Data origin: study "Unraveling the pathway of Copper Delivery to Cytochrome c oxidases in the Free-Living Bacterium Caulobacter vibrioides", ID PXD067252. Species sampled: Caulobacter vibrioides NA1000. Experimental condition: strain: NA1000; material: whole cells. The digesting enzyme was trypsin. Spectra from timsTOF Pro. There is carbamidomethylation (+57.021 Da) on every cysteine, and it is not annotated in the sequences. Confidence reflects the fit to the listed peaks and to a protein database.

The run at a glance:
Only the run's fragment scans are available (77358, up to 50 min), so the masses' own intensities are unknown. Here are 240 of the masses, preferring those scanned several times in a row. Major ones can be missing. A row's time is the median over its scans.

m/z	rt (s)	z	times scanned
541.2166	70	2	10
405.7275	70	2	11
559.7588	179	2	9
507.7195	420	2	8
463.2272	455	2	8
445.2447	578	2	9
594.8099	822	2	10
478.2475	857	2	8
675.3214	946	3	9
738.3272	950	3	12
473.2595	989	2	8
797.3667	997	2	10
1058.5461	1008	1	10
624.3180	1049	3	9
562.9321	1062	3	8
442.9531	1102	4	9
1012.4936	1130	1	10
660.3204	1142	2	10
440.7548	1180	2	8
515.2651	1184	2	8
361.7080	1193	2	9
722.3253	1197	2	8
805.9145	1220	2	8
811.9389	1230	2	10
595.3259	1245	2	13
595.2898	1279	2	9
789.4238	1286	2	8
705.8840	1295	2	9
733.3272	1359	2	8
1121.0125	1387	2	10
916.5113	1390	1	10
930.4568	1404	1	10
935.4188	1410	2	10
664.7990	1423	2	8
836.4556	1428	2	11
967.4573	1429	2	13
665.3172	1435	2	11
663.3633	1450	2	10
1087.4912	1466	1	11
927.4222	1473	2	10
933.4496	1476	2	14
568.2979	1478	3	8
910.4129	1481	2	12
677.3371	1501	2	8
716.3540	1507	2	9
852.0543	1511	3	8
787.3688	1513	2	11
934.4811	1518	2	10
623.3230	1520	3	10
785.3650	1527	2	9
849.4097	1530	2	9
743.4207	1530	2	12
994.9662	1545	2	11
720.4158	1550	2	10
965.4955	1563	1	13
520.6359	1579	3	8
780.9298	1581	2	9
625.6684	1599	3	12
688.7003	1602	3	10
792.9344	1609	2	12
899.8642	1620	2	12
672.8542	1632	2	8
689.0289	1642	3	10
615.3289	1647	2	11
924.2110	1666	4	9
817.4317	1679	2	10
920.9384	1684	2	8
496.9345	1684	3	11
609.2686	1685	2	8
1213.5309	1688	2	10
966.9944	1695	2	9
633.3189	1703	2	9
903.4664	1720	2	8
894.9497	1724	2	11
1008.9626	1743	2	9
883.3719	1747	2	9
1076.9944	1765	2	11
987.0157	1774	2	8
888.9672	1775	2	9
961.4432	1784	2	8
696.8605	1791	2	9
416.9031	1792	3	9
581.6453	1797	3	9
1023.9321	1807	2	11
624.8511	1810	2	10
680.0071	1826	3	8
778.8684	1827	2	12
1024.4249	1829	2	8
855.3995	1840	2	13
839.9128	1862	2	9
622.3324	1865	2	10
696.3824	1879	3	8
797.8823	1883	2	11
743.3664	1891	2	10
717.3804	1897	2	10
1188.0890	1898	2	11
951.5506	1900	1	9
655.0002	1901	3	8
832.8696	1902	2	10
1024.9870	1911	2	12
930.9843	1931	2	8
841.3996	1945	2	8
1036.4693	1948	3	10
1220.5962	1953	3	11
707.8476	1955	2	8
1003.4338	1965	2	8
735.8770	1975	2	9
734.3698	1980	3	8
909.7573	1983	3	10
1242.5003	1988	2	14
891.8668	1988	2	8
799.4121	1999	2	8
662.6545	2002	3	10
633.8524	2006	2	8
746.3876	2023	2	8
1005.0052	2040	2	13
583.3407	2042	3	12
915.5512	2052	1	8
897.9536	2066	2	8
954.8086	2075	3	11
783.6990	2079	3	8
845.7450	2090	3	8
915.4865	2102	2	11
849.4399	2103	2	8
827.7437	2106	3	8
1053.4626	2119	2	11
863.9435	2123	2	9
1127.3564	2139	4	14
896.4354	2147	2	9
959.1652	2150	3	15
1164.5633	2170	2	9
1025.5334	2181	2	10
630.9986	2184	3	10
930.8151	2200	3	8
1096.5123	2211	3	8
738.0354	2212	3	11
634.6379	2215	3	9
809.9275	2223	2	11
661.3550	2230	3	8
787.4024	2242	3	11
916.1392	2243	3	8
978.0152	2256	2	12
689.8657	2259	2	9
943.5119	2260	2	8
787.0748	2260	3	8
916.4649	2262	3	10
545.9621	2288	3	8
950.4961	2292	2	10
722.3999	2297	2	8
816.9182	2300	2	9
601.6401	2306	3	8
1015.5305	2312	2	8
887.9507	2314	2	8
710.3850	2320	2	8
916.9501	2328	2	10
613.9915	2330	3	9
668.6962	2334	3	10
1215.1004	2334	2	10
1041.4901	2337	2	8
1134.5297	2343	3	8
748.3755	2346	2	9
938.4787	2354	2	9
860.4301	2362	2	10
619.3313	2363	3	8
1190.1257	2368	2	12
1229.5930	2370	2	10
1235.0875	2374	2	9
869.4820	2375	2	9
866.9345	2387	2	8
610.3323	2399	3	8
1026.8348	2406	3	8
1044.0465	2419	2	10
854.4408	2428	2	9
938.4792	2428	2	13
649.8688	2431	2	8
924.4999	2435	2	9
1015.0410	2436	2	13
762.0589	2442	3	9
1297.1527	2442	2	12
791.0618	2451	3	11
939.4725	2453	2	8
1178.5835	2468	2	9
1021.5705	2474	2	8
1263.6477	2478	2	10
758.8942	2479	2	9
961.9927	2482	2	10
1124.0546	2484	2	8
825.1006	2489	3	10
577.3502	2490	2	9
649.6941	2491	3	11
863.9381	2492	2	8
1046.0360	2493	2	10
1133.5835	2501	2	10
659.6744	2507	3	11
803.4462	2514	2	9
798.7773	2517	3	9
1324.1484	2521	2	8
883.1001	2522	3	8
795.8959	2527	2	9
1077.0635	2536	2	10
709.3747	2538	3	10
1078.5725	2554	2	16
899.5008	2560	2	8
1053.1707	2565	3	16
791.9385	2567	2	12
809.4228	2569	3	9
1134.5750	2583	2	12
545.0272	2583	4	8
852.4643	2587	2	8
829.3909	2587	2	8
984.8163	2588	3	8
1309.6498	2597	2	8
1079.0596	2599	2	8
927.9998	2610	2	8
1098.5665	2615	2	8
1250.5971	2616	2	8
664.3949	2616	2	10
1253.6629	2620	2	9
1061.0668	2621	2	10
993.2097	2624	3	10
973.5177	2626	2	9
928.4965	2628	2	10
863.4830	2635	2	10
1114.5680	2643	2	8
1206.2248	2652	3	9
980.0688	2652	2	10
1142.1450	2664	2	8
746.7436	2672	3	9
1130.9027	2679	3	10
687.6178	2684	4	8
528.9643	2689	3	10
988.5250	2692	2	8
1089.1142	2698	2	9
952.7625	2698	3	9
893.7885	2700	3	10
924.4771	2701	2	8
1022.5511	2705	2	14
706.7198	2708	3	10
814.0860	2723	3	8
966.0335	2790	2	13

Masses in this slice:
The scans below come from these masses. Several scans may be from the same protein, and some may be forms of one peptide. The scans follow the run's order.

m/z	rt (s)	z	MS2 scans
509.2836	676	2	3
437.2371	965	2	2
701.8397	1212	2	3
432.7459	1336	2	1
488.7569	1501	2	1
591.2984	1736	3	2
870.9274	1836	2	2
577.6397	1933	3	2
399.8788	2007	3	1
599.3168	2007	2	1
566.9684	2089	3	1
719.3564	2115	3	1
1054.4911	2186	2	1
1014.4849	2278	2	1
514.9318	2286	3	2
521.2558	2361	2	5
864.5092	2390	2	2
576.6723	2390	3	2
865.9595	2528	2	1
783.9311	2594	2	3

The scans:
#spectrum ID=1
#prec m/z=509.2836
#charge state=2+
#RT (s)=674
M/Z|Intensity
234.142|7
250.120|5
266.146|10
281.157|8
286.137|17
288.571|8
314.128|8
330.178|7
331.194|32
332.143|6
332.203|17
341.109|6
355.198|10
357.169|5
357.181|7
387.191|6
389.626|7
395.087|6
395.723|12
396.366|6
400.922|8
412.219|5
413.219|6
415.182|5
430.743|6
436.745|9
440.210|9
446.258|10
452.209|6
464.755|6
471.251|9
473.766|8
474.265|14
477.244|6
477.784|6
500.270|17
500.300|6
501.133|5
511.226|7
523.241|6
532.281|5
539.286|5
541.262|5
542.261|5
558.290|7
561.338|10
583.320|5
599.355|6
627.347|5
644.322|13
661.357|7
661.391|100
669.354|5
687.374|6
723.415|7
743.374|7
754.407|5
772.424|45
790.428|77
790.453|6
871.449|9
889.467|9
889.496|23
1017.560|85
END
Top hit: unassigned

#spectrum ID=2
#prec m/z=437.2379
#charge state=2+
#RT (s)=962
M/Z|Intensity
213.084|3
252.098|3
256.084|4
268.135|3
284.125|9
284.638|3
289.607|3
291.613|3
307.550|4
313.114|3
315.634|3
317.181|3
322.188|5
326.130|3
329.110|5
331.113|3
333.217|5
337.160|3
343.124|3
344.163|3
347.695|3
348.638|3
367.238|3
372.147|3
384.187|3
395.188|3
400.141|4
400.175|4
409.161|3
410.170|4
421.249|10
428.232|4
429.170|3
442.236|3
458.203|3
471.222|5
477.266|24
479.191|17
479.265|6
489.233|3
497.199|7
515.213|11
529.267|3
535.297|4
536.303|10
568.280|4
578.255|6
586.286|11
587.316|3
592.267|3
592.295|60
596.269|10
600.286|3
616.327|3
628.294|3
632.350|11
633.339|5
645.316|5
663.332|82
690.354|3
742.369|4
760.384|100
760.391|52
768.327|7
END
Top hit: LPADGSSVK
P(correct): 0.99
Could also be: n/a
Source protein: Threonine synthase (CCNA_03510, A0A0H3CCG0)
What each peak is: 284.125: internal-PAD, 333.217: y3, 428.232: p-18^2, 477.266: y5, 515.213: internal-PADGSS, 592.295: y6, 628.294: b7, 645.316: y7-18, 663.332: y7, 742.369: y8-18, 760.384: y8

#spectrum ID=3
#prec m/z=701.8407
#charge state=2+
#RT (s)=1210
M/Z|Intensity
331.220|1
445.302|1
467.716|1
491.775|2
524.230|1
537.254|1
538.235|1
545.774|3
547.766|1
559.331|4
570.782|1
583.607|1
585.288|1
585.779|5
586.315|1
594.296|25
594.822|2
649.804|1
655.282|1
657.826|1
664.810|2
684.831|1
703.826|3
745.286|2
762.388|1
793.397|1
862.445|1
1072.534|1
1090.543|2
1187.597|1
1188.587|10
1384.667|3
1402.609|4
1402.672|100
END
Top hit: SQPPMTSDDLRR
P(correct): 0.90
Could also be: n/a
Source protein: NYN domain protein (CCNA_01619, A0A0H3C8E5)
What each peak is: 331.220: y2, 524.230: b5-17, 537.254: y9-17^2, 545.774: y9^2, 559.331: y4, 585.288: y10-18^2, 585.779: y10-17^2, 594.296: y10^2, 862.445: y7, 1072.534: y9-18, 1090.543: y9, 1187.597: y10

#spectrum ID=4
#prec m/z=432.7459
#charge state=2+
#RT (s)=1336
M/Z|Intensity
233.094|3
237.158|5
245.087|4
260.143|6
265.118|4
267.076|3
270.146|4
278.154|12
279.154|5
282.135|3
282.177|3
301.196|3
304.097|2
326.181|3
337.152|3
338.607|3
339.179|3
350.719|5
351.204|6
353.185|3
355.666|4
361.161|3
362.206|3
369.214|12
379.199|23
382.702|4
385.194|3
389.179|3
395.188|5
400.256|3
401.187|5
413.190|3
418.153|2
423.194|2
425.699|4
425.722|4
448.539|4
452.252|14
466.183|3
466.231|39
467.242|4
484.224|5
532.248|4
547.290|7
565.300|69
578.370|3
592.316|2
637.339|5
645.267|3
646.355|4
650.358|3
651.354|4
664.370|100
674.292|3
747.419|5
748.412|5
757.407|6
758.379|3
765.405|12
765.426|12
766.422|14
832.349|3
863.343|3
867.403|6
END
Top hit: VTVVSTMK
P(correct): 0.99
Could also be: n/a
Source protein: NYN domain protein (CCNA_01619, A0A0H3C8E5)
What each peak is: 233.094: internal-TM, 260.143: y2-18, 278.154: y2, 282.177: b3-18, 379.199: y3, 466.231: y4, 547.290: y5-18, 565.300: y5, 646.355: y6-18, 664.370: y6, 747.419: y7-18, 765.426: y7

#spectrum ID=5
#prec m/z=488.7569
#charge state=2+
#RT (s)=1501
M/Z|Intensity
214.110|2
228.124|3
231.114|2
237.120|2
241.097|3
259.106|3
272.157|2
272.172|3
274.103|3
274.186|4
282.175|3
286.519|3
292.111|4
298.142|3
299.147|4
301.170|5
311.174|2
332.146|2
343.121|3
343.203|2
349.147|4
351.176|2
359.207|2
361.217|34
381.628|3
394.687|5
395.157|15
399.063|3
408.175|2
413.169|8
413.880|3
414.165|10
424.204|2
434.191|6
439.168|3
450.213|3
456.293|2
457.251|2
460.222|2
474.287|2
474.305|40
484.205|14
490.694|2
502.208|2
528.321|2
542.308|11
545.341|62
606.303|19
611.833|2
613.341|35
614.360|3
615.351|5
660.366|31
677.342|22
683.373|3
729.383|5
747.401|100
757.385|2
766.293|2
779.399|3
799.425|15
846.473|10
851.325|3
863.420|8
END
Top hit: EVSDALSVR with an M+1 precursor
P(correct): 0.90
Could also be: n/a
Source protein: Outer membrane efflux protein (CCNA_00849, A0A0H3C7Y7)
What each peak is: 274.103: internal-SDA, 274.186: y2, 298.142: b3-18, 343.203: y3-18, 361.217: y3, 413.169: b4-18, 456.293: y4-18, 474.305: y4, 484.205: b5-18, 502.208: b5, 528.321: y5-17, 545.341: y5, 660.366: y6, 729.383: y7-18, 747.401: y7, 846.473: y8

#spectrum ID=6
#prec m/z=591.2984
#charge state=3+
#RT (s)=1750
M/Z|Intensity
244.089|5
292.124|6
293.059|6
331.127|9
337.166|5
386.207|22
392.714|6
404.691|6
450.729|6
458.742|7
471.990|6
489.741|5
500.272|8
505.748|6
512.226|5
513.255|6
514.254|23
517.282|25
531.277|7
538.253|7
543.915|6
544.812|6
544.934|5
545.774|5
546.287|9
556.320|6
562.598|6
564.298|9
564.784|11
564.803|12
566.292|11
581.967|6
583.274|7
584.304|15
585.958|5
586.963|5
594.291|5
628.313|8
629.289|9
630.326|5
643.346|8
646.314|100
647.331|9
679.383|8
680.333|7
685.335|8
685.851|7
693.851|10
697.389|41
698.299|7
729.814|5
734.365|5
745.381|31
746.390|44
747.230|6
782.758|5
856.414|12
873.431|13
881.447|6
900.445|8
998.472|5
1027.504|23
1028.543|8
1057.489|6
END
Top hit: AKGEPTLSDQVENLDR
P(correct): 0.99
Could also be: n/a
Source protein: LuxR-like DNA-binding protein (CCNA_00823, A0A0H3C4P0)
What each peak is: 331.127: internal-SDQ, 386.207: b4, 392.714: b8^2, 505.748: b10-17^2, 514.254: b10^2, 517.282: y4, 538.253: y9^2, 566.292: b6-18, 584.304: b6, 628.313: b12^2, 629.289: y5-17, 646.314: y5, 679.383: b7-18, 685.335: b13^2, 693.851: y12^2, 697.389: b7, 745.381: y6, 856.414: y7-17, 873.431: y7, 881.447: b9-18, 1027.504: b10, 1057.489: y9-18

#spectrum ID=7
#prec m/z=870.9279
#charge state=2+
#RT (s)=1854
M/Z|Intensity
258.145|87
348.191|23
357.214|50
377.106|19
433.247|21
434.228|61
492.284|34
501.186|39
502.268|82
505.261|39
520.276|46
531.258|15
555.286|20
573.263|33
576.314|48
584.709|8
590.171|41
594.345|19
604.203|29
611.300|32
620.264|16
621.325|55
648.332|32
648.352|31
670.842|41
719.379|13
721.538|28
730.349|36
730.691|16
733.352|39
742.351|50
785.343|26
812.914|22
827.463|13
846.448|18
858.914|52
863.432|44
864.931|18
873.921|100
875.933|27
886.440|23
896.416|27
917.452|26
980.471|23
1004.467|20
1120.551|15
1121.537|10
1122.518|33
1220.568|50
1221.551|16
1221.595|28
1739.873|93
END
Top hit: unassigned
A peptide near this m/z would explain some peaks: SGLYVTSDAQAAAAAESK (2+), giving 258.145: b3, 434.228: y4, 505.261: y5, 520.276: b5, 621.325: b6, 1220.568: y13

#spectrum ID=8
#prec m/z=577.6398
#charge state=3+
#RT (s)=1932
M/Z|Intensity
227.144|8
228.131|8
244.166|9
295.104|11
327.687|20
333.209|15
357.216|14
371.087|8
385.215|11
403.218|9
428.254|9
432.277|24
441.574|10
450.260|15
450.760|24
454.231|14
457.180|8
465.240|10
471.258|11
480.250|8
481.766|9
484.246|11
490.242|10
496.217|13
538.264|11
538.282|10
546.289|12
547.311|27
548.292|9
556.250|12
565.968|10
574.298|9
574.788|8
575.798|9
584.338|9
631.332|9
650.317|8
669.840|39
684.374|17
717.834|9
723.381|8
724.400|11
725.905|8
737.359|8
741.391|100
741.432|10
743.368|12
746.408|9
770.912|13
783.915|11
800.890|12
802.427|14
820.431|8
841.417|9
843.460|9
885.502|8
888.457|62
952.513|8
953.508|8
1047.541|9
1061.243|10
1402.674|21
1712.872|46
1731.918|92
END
Top hit: KDLNLSATFGHDVSVK
P(correct): 0.99
Could also be: n/a
Source protein: Uncharacterized protein (CCNA_03325, A0A0H3CBB1)
What each peak is: 333.209: y3, 357.216: b3, 428.254: internal-LNLS, 432.277: y4, 454.231: b4-17, 471.258: b4, 547.311: y5, 574.298: y11^2, 584.338: b5, 650.317: b12^2, 684.374: y6, 723.381: y7-18, 724.400: b7-18, 741.391: y7, 743.368: b14^2, 843.460: b8, 888.457: y8, 1047.541: b10

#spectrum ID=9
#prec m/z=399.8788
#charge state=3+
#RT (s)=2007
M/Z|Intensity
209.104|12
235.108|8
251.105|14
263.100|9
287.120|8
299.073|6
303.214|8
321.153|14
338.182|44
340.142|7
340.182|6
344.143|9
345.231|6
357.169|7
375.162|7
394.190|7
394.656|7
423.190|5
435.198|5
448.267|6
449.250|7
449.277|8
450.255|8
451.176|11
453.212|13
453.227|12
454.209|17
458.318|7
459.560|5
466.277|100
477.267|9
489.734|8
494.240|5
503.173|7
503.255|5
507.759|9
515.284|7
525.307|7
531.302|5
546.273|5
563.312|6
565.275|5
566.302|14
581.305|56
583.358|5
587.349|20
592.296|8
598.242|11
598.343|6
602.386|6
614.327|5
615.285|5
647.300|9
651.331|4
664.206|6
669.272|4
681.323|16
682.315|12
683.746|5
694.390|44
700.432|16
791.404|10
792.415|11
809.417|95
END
Top hit: ALGFDIDYRK
P(correct): 0.99
Could also be: n/a
Source protein: NYN domain protein (CCNA_01619, A0A0H3C8E5)
What each peak is: 303.214: y2, 344.143: internal-DID, 435.198: internal-DYR, 448.267: y3-18, 449.250: y3-17, 466.277: y3, 581.305: y4, 694.390: y5, 791.404: y6-18, 809.417: y6

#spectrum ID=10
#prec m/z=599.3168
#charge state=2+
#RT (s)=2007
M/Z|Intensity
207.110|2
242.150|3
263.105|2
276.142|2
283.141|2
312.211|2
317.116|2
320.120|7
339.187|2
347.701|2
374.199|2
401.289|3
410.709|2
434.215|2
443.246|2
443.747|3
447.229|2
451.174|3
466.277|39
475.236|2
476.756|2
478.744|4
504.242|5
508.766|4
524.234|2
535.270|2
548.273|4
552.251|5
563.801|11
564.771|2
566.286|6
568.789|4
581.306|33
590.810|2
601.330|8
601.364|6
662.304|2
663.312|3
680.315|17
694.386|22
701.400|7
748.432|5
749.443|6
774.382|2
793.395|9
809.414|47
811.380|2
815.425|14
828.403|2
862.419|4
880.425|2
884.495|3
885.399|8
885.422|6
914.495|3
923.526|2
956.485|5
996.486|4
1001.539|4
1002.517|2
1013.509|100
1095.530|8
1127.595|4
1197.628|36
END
The same neutral mass as scan 9, in a different charge state and at about the same time. The peaks in common include that scan's y3, y4, y5 and y6.
Top hit: ALGFDIDYRK
P(correct): 0.99
Could also be: n/a
Source protein: NYN domain protein (CCNA_01619, A0A0H3C8E5)
What each peak is: 242.150: b3, 263.105: internal-FD, 339.187: y5-17^2, 347.701: y5^2, 466.277: y3, 478.744: y7^2, 504.242: b5, 563.801: y9^2, 581.306: y4, 590.810: p-17^2, 694.386: y5, 809.414: y6, 956.485: y7, 996.486: y8-17, 1013.509: y8, 1197.628: p
Probable co-eluting peptide: HVGSNGAGLSVDVDTIPR (3+), giving 552.251: b6, 601.330: y5, 680.315: b8, 793.395: b9, 815.425: y7, 880.425: b10, 914.495: y8

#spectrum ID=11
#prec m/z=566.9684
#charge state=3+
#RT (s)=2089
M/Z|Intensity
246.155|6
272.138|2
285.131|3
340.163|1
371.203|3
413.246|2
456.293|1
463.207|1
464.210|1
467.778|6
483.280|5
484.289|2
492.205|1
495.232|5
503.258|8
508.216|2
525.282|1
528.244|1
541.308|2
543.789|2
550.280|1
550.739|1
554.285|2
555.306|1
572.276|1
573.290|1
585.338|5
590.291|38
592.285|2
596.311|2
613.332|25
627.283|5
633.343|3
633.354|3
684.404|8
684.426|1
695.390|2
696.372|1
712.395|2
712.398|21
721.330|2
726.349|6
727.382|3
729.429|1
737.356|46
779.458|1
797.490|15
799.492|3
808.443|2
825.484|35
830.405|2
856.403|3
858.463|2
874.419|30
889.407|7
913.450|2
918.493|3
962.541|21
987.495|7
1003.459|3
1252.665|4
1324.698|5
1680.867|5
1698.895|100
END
Top hit: RDVIEVLHFSGAEAR
P(correct): 0.99
Could also be: n/a
Source protein: Cell division protein FtsX (ftsX, A0A0H3C8Q6)
What each peak is: 246.155: y2, 272.138: b2, 371.203: b3, 413.246: b7^2, 456.293: a4, 484.289: b4, 503.258: y5, 543.789: y10^2, 555.306: b9^2, 572.276: y6-18, 585.338: a5, 590.291: y6, 596.311: b5-17, 613.332: b5, 684.404: a6, 712.398: b6, 727.382: b13^2, 737.356: y7, 797.490: a7, 825.484: b7, 856.403: y8-18, 874.419: y8, 962.541: b8, 987.495: y9, 1324.698: b12, 1698.895: p

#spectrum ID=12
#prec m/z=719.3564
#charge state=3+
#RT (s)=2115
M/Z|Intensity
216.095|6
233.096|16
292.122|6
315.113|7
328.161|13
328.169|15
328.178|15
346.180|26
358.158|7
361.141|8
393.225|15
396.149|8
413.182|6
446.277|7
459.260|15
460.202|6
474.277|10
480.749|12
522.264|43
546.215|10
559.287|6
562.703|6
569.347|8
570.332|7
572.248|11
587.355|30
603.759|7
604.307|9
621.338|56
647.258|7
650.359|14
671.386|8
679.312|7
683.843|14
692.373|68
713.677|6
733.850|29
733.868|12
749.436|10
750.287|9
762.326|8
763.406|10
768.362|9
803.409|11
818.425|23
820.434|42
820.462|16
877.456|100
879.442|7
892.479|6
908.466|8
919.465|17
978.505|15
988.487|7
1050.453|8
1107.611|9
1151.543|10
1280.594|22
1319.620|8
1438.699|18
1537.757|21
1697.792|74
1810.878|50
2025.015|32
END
Top hit: KMTIICATSGDTGGAAVEAFR
P(correct): 0.99
Could also be: n/a
Source protein: Threonine synthase (CCNA_03510, A0A0H3CCG0)
What each peak is: 233.096: internal-MT, 328.169: internal-MTI-18, 346.180: internal-MTI, 393.225: y3, 446.277: a4, 459.260: internal-MTII, 474.277: b4, 480.749: y10-18^2, 522.264: y4, 569.347: b5-18, 570.332: b5-17, 587.355: b5, 604.307: y5-17, 621.338: y5, 692.373: y6, 713.677: p-17^3, 763.406: y7, 768.362: b16^2, 803.409: y8-17, 818.425: b7, 820.434: y8, 877.456: y9, 919.465: b8, 978.505: y10, 988.487: b9-18, 1319.620: b13-17

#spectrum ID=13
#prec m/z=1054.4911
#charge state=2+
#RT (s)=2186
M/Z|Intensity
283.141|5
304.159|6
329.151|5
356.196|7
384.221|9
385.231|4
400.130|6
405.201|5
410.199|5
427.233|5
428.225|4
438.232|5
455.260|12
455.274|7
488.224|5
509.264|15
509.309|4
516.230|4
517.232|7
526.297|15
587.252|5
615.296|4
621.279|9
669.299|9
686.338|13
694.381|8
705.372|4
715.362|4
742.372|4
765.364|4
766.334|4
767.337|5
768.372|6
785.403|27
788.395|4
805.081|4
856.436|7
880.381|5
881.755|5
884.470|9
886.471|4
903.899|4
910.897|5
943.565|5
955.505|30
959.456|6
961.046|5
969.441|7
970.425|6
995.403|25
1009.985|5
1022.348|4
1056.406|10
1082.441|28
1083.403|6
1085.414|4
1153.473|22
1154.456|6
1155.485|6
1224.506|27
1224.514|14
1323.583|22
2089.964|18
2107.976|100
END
Top hit: AVVNAACVVAASDGGFDAEER
P(correct): 0.99
Could also be: n/a
Source protein: Tellurium resistance protein terB (CCNA_03795, A0A0H3CCK0)
What each peak is: 304.159: y2, 356.196: internal-VNAA, 384.221: b4, 438.232: b5-17, 455.260: b5, 509.264: b6-17, 526.297: b6, 669.299: b7-17, 686.338: b7, 766.334: y6, 768.372: b8-17, 785.403: b8, 880.381: y8, 884.470: b9, 910.897: y18-18^2, 955.505: b10, 969.441: y19^2, 995.403: y9, 1009.985: y20-18^2, 1082.441: y10, 1153.473: y11, 1224.514: y12, 1323.583: y13, 2107.976: p

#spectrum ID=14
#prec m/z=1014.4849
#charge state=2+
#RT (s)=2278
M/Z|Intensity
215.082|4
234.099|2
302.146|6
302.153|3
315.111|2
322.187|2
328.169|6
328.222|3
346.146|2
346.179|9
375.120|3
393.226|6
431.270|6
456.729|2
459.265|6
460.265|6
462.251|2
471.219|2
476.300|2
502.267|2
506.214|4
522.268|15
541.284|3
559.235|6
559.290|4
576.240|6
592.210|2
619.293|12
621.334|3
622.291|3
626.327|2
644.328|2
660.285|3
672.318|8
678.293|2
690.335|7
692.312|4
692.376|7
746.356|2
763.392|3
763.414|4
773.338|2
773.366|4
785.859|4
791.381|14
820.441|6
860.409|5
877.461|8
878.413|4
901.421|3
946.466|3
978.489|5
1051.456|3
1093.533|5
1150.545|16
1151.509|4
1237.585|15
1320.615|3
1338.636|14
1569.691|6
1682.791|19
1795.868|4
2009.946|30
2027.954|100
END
Relative to scan 12, this peptide measures about 128.09 Da lighter. Shared peaks include scan 12's y3, y4, y5, y6, y7, y8, y9 and y10. Moved by the same mass: scan 12's b4 to 346.179 (b3 here), b5 to 459.265 (b4 here), b7 to 690.335 (b6 here), b8 to 791.381 (b7 here).
Top hit: MTIICATSGDTGGAAVEAFR
P(correct): 0.99
Could also be: n/a
Source protein: Threonine synthase (CCNA_03510, A0A0H3CCG0)
What each peak is: 215.082: b2-18, 322.187: y2, 328.169: b3-18, 328.222: internal-TII, 346.179: b3, 393.226: y3, 431.270: a4, 459.265: b4, 522.268: y4, 619.293: b5, 621.334: y5, 672.318: b6-18, 690.335: b6, 692.376: y6, 763.414: y7, 773.366: b7-18, 791.381: b7, 820.441: y8, 860.409: b8-18, 877.461: y9, 878.413: b8, 978.489: y10, 1093.533: y11, 1150.545: y12, 1151.509: b11, 1237.585: y13, 1320.615: y14-18, 1338.636: y14, 1569.691: y16, 1682.791: y17, 1795.868: y18, 2027.954: p

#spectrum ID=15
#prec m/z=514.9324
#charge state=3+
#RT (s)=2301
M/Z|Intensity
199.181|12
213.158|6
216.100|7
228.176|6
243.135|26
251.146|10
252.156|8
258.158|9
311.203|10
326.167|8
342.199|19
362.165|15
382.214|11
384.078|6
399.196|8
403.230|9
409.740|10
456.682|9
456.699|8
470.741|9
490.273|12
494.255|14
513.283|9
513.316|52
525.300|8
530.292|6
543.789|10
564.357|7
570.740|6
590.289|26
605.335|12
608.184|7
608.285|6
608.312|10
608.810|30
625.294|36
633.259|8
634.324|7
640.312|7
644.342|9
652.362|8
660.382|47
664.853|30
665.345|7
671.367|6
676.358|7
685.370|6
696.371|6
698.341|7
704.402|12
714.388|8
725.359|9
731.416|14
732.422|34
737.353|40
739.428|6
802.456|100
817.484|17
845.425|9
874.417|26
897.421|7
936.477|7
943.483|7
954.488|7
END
Against scan 11, this peptide measures about 156.11 Da lighter. Recurring here: scan 11's y6, y7, y8 and y10^2.
Top hit: DVIEVLHFSGAEAR
P(correct): 0.99
Could also be: n/a
Source protein: Cell division protein FtsX (ftsX, A0A0H3C8Q6)
What each peak is: 494.255: y9^2, 543.789: y10^2, 590.289: y6, 608.312: y11^2, 664.853: y12^2, 714.388: y13^2, 737.353: y7, 874.417: y8
Probable co-eluting peptide: TGHTEVVLVVFDPK (3+), giving 605.335: y5, 625.294: b6, 704.402: y6, 817.484: y7

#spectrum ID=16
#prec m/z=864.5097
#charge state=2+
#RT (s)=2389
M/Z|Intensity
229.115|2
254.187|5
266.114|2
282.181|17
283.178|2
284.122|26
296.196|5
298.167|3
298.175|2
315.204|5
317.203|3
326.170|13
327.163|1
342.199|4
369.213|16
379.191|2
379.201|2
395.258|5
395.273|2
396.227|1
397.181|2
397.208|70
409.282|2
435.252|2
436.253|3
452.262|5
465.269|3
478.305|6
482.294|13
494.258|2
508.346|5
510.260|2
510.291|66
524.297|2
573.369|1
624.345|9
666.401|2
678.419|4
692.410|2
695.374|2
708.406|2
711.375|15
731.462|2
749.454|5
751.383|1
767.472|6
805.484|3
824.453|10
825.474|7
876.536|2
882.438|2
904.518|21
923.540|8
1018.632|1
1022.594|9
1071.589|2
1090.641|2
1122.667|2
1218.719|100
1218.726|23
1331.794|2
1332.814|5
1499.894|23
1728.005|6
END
Top hit: IDPAIPVVVLSTAHPAK
P(correct): 0.99
Could also be: n/a
Source protein: Threonine synthase (CCNA_03510, A0A0H3CCG0)
What each peak is: 229.115: b2, 282.181: internal-PAI, 284.122: internal-DPA, 296.196: internal-PVV, 298.175: a3, 315.204: y3, 326.170: b3, 369.213: a4, 379.201: b4-18, 397.181: internal-STAH, 397.208: b4, 409.282: internal-IPVV, 452.262: y4, 478.305: internal-PAIPV, 482.294: a5, 508.346: internal-PVVVL, 510.291: b5, 624.345: y6, 666.401: y13^2, 711.375: y7, 805.484: b8, 824.453: y8, 923.540: y9, 1022.594: y10, 1218.719: y12, 1331.794: y13, 1499.894: y15, 1728.005: p

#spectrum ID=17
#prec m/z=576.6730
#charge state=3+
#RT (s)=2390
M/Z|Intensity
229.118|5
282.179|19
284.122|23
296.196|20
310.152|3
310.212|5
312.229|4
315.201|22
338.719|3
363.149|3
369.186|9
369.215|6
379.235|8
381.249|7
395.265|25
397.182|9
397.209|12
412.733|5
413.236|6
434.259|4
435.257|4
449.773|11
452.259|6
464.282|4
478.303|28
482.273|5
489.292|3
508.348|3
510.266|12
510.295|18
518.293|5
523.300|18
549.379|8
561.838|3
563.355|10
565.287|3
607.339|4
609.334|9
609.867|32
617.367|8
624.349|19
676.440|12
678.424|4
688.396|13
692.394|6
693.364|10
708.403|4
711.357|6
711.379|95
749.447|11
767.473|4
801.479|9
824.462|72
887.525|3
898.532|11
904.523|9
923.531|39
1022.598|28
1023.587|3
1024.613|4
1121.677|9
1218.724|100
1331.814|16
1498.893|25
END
Same neutral mass as scan 16, in a different charge state and at about the same time. The peaks in common include scan 16's y4, y6, y7, y8, y9, y10, y12 and y13.
Top hit: IDPAIPVVVLSTAHPAK
P(correct): 0.99
Could also be: n/a
Source protein: Threonine synthase (CCNA_03510, A0A0H3CCG0)
What each peak is: 229.118: b2, 282.179: internal-PAI, 284.122: internal-DPA, 296.196: internal-PVV, 310.152: internal-TAH, 310.212: internal-IPV, 312.229: internal-VVL, 315.201: y3, 369.215: a4, 379.235: internal-PAIP, 381.249: internal-AIPV, 395.265: internal-PVVV, 397.182: internal-STAH, 397.209: b4, 412.733: y8^2, 452.259: y4, 478.303: internal-PAIPV, 508.348: internal-PVVVL, 510.295: b5, 523.300: y5, 607.339: b6, 609.867: y12^2, 624.349: y6, 688.396: b7-18, 693.364: y7-18, 711.379: y7, 824.462: y8, 923.531: y9, 1022.598: y10, 1121.677: y11, 1218.724: y12, 1331.814: y13

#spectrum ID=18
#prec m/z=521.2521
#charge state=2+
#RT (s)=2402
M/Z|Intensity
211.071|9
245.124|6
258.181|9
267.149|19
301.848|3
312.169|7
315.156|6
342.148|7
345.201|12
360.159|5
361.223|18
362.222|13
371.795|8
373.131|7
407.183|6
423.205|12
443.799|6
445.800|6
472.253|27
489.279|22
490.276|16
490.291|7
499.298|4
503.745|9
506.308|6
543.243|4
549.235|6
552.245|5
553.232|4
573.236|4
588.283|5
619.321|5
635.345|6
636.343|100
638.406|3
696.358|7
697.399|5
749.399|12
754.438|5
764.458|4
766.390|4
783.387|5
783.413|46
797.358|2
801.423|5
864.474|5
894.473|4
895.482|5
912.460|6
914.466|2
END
Top hit: [Acetyl]-SEFFQVSR
P(correct): 0.99
Could also be: n/a
Source protein: Cell division protein FtsX (ftsX, A0A0H3C8Q6)
What each peak is: 245.124: y2-17, 361.223: y3, 423.205: internal-FFQ, 472.253: y4-17, 489.279: y4, 552.245: internal-EFFQ, 553.232: b4, 619.321: y5-17, 636.343: y5, 766.390: y6-17, 783.413: y6, 912.460: y7

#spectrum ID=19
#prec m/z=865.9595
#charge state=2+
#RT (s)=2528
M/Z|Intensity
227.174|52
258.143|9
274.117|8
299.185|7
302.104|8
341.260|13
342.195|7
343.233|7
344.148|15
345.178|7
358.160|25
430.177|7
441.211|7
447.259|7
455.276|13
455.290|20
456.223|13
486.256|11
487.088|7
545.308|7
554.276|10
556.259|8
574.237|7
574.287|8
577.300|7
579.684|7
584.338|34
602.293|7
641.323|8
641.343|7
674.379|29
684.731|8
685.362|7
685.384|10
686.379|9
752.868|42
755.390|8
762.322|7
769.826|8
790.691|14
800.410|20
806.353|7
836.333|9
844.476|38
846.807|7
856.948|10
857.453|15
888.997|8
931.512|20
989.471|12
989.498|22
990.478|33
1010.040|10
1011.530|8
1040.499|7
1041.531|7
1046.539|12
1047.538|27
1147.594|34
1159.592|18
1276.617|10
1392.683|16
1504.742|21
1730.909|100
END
Same neutral mass as scan 8, at another charge, but 10 min later. Shared peaks include that scan's b5, b10 and y11^2.
Top hit: KDLNLSATFGHDVSVK
P(correct): 0.60
Could also be: n/a
Source protein: Uncharacterized protein (CCNA_03325, A0A0H3CBB1), if the peptide is right
What each peak is: 486.256: y9-18^2, 574.287: y11^2, 584.338: b5, 641.323: b12-18^2, 856.948: p-18^2, 857.453: p-17^2, 989.498: y9, 1047.538: b10

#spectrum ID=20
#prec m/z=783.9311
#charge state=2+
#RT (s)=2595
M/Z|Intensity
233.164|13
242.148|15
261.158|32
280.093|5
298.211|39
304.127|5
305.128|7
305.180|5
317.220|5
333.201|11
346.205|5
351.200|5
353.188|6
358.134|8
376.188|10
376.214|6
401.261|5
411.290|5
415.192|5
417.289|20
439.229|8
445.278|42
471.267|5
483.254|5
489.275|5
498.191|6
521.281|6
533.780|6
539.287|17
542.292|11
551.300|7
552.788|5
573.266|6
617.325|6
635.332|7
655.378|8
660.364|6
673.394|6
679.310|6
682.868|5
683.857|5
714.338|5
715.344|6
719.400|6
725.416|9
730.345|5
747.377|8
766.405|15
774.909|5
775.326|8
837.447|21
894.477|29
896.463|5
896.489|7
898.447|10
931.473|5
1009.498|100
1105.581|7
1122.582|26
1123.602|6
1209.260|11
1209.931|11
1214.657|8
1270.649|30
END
Top hit: LALFIDGANLYSAAK
P(correct): 0.99
Could also be: n/a
Source protein: NYN domain protein (CCNA_01619, A0A0H3C8E5)
What each peak is: 233.164: internal-LF-28, 261.158: internal-LF, 298.211: b3, 358.134: internal-DGAN, 376.188: internal-FID, 376.214: y4, 417.289: a4, 439.229: y9-17^2, 445.278: b4, 489.275: internal-LFID, 521.281: y5-18, 539.287: y5, 552.788: y11-18^2, 635.332: y12^2, 655.378: b6-18, 673.394: b6, 682.868: y13-18^2, 766.405: y7, 774.909: p-18^2, 837.447: y8, 894.477: y9, 1009.498: y10, 1122.582: y11

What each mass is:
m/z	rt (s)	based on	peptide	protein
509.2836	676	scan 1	not assigned	-
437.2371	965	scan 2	LPADGSSVK	Threonine synthase (A0A0H3CCG0)
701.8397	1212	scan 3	SQPPMTSDDLRR	NYN domain protein (A0A0H3C8E5)
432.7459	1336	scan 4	VTVVSTMK	NYN domain protein (A0A0H3C8E5)
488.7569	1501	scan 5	EVSDALSVR with an M+1 precursor	Outer membrane efflux protein (A0A0H3C7Y7)
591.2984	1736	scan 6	AKGEPTLSDQVENLDR	LuxR-like DNA-binding protein (A0A0H3C4P0)
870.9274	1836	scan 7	not assigned	-
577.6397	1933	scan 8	KDLNLSATFGHDVSVK	Uncharacterized protein (A0A0H3CBB1)
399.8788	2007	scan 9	ALGFDIDYRK	NYN domain protein (A0A0H3C8E5)
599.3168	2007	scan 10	ALGFDIDYRK	NYN domain protein (A0A0H3C8E5)
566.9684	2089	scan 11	RDVIEVLHFSGAEAR	ftsX
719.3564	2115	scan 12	KMTIICATSGDTGGAAVEAFR	Threonine synthase (A0A0H3CCG0)
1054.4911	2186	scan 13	AVVNAACVVAASDGGFDAEER	Tellurium resistance protein terB (A0A0H3CCK0)
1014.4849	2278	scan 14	MTIICATSGDTGGAAVEAFR	Threonine synthase (A0A0H3CCG0)
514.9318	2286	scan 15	DVIEVLHFSGAEAR	ftsX
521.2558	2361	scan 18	[Acetyl]-SEFFQVSR	ftsX
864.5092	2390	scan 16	IDPAIPVVVLSTAHPAK	Threonine synthase (A0A0H3CCG0)
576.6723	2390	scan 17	IDPAIPVVVLSTAHPAK	Threonine synthase (A0A0H3CCG0)
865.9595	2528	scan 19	KDLNLSATFGHDVSVK (uncertain)	Uncharacterized protein (A0A0H3CBB1), if the peptide is right
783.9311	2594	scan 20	LALFIDGANLYSAAK	NYN domain protein (A0A0H3C8E5)

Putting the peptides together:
- Scans 2, 12, 14, 16 and 17: 4 peptides of Threonine synthase (CCNA_03510, A0A0H3CCG0). These scans cover residues 133-153, 399-415 and 447-455 of its 465 residues.
- Scans 3, 4, 9, 10 and 20: 4 peptides of NYN domain protein (CCNA_01619, A0A0H3C8E5). These scans cover residues 9-33 and 138-157 of its 198 residues.
- Scans 11, 15 and 18: 3 peptides of Cell division protein FtsX (ftsX, A0A0H3C8Q6). These scans cover residues 2-9 and 201-215 of its 297 residues.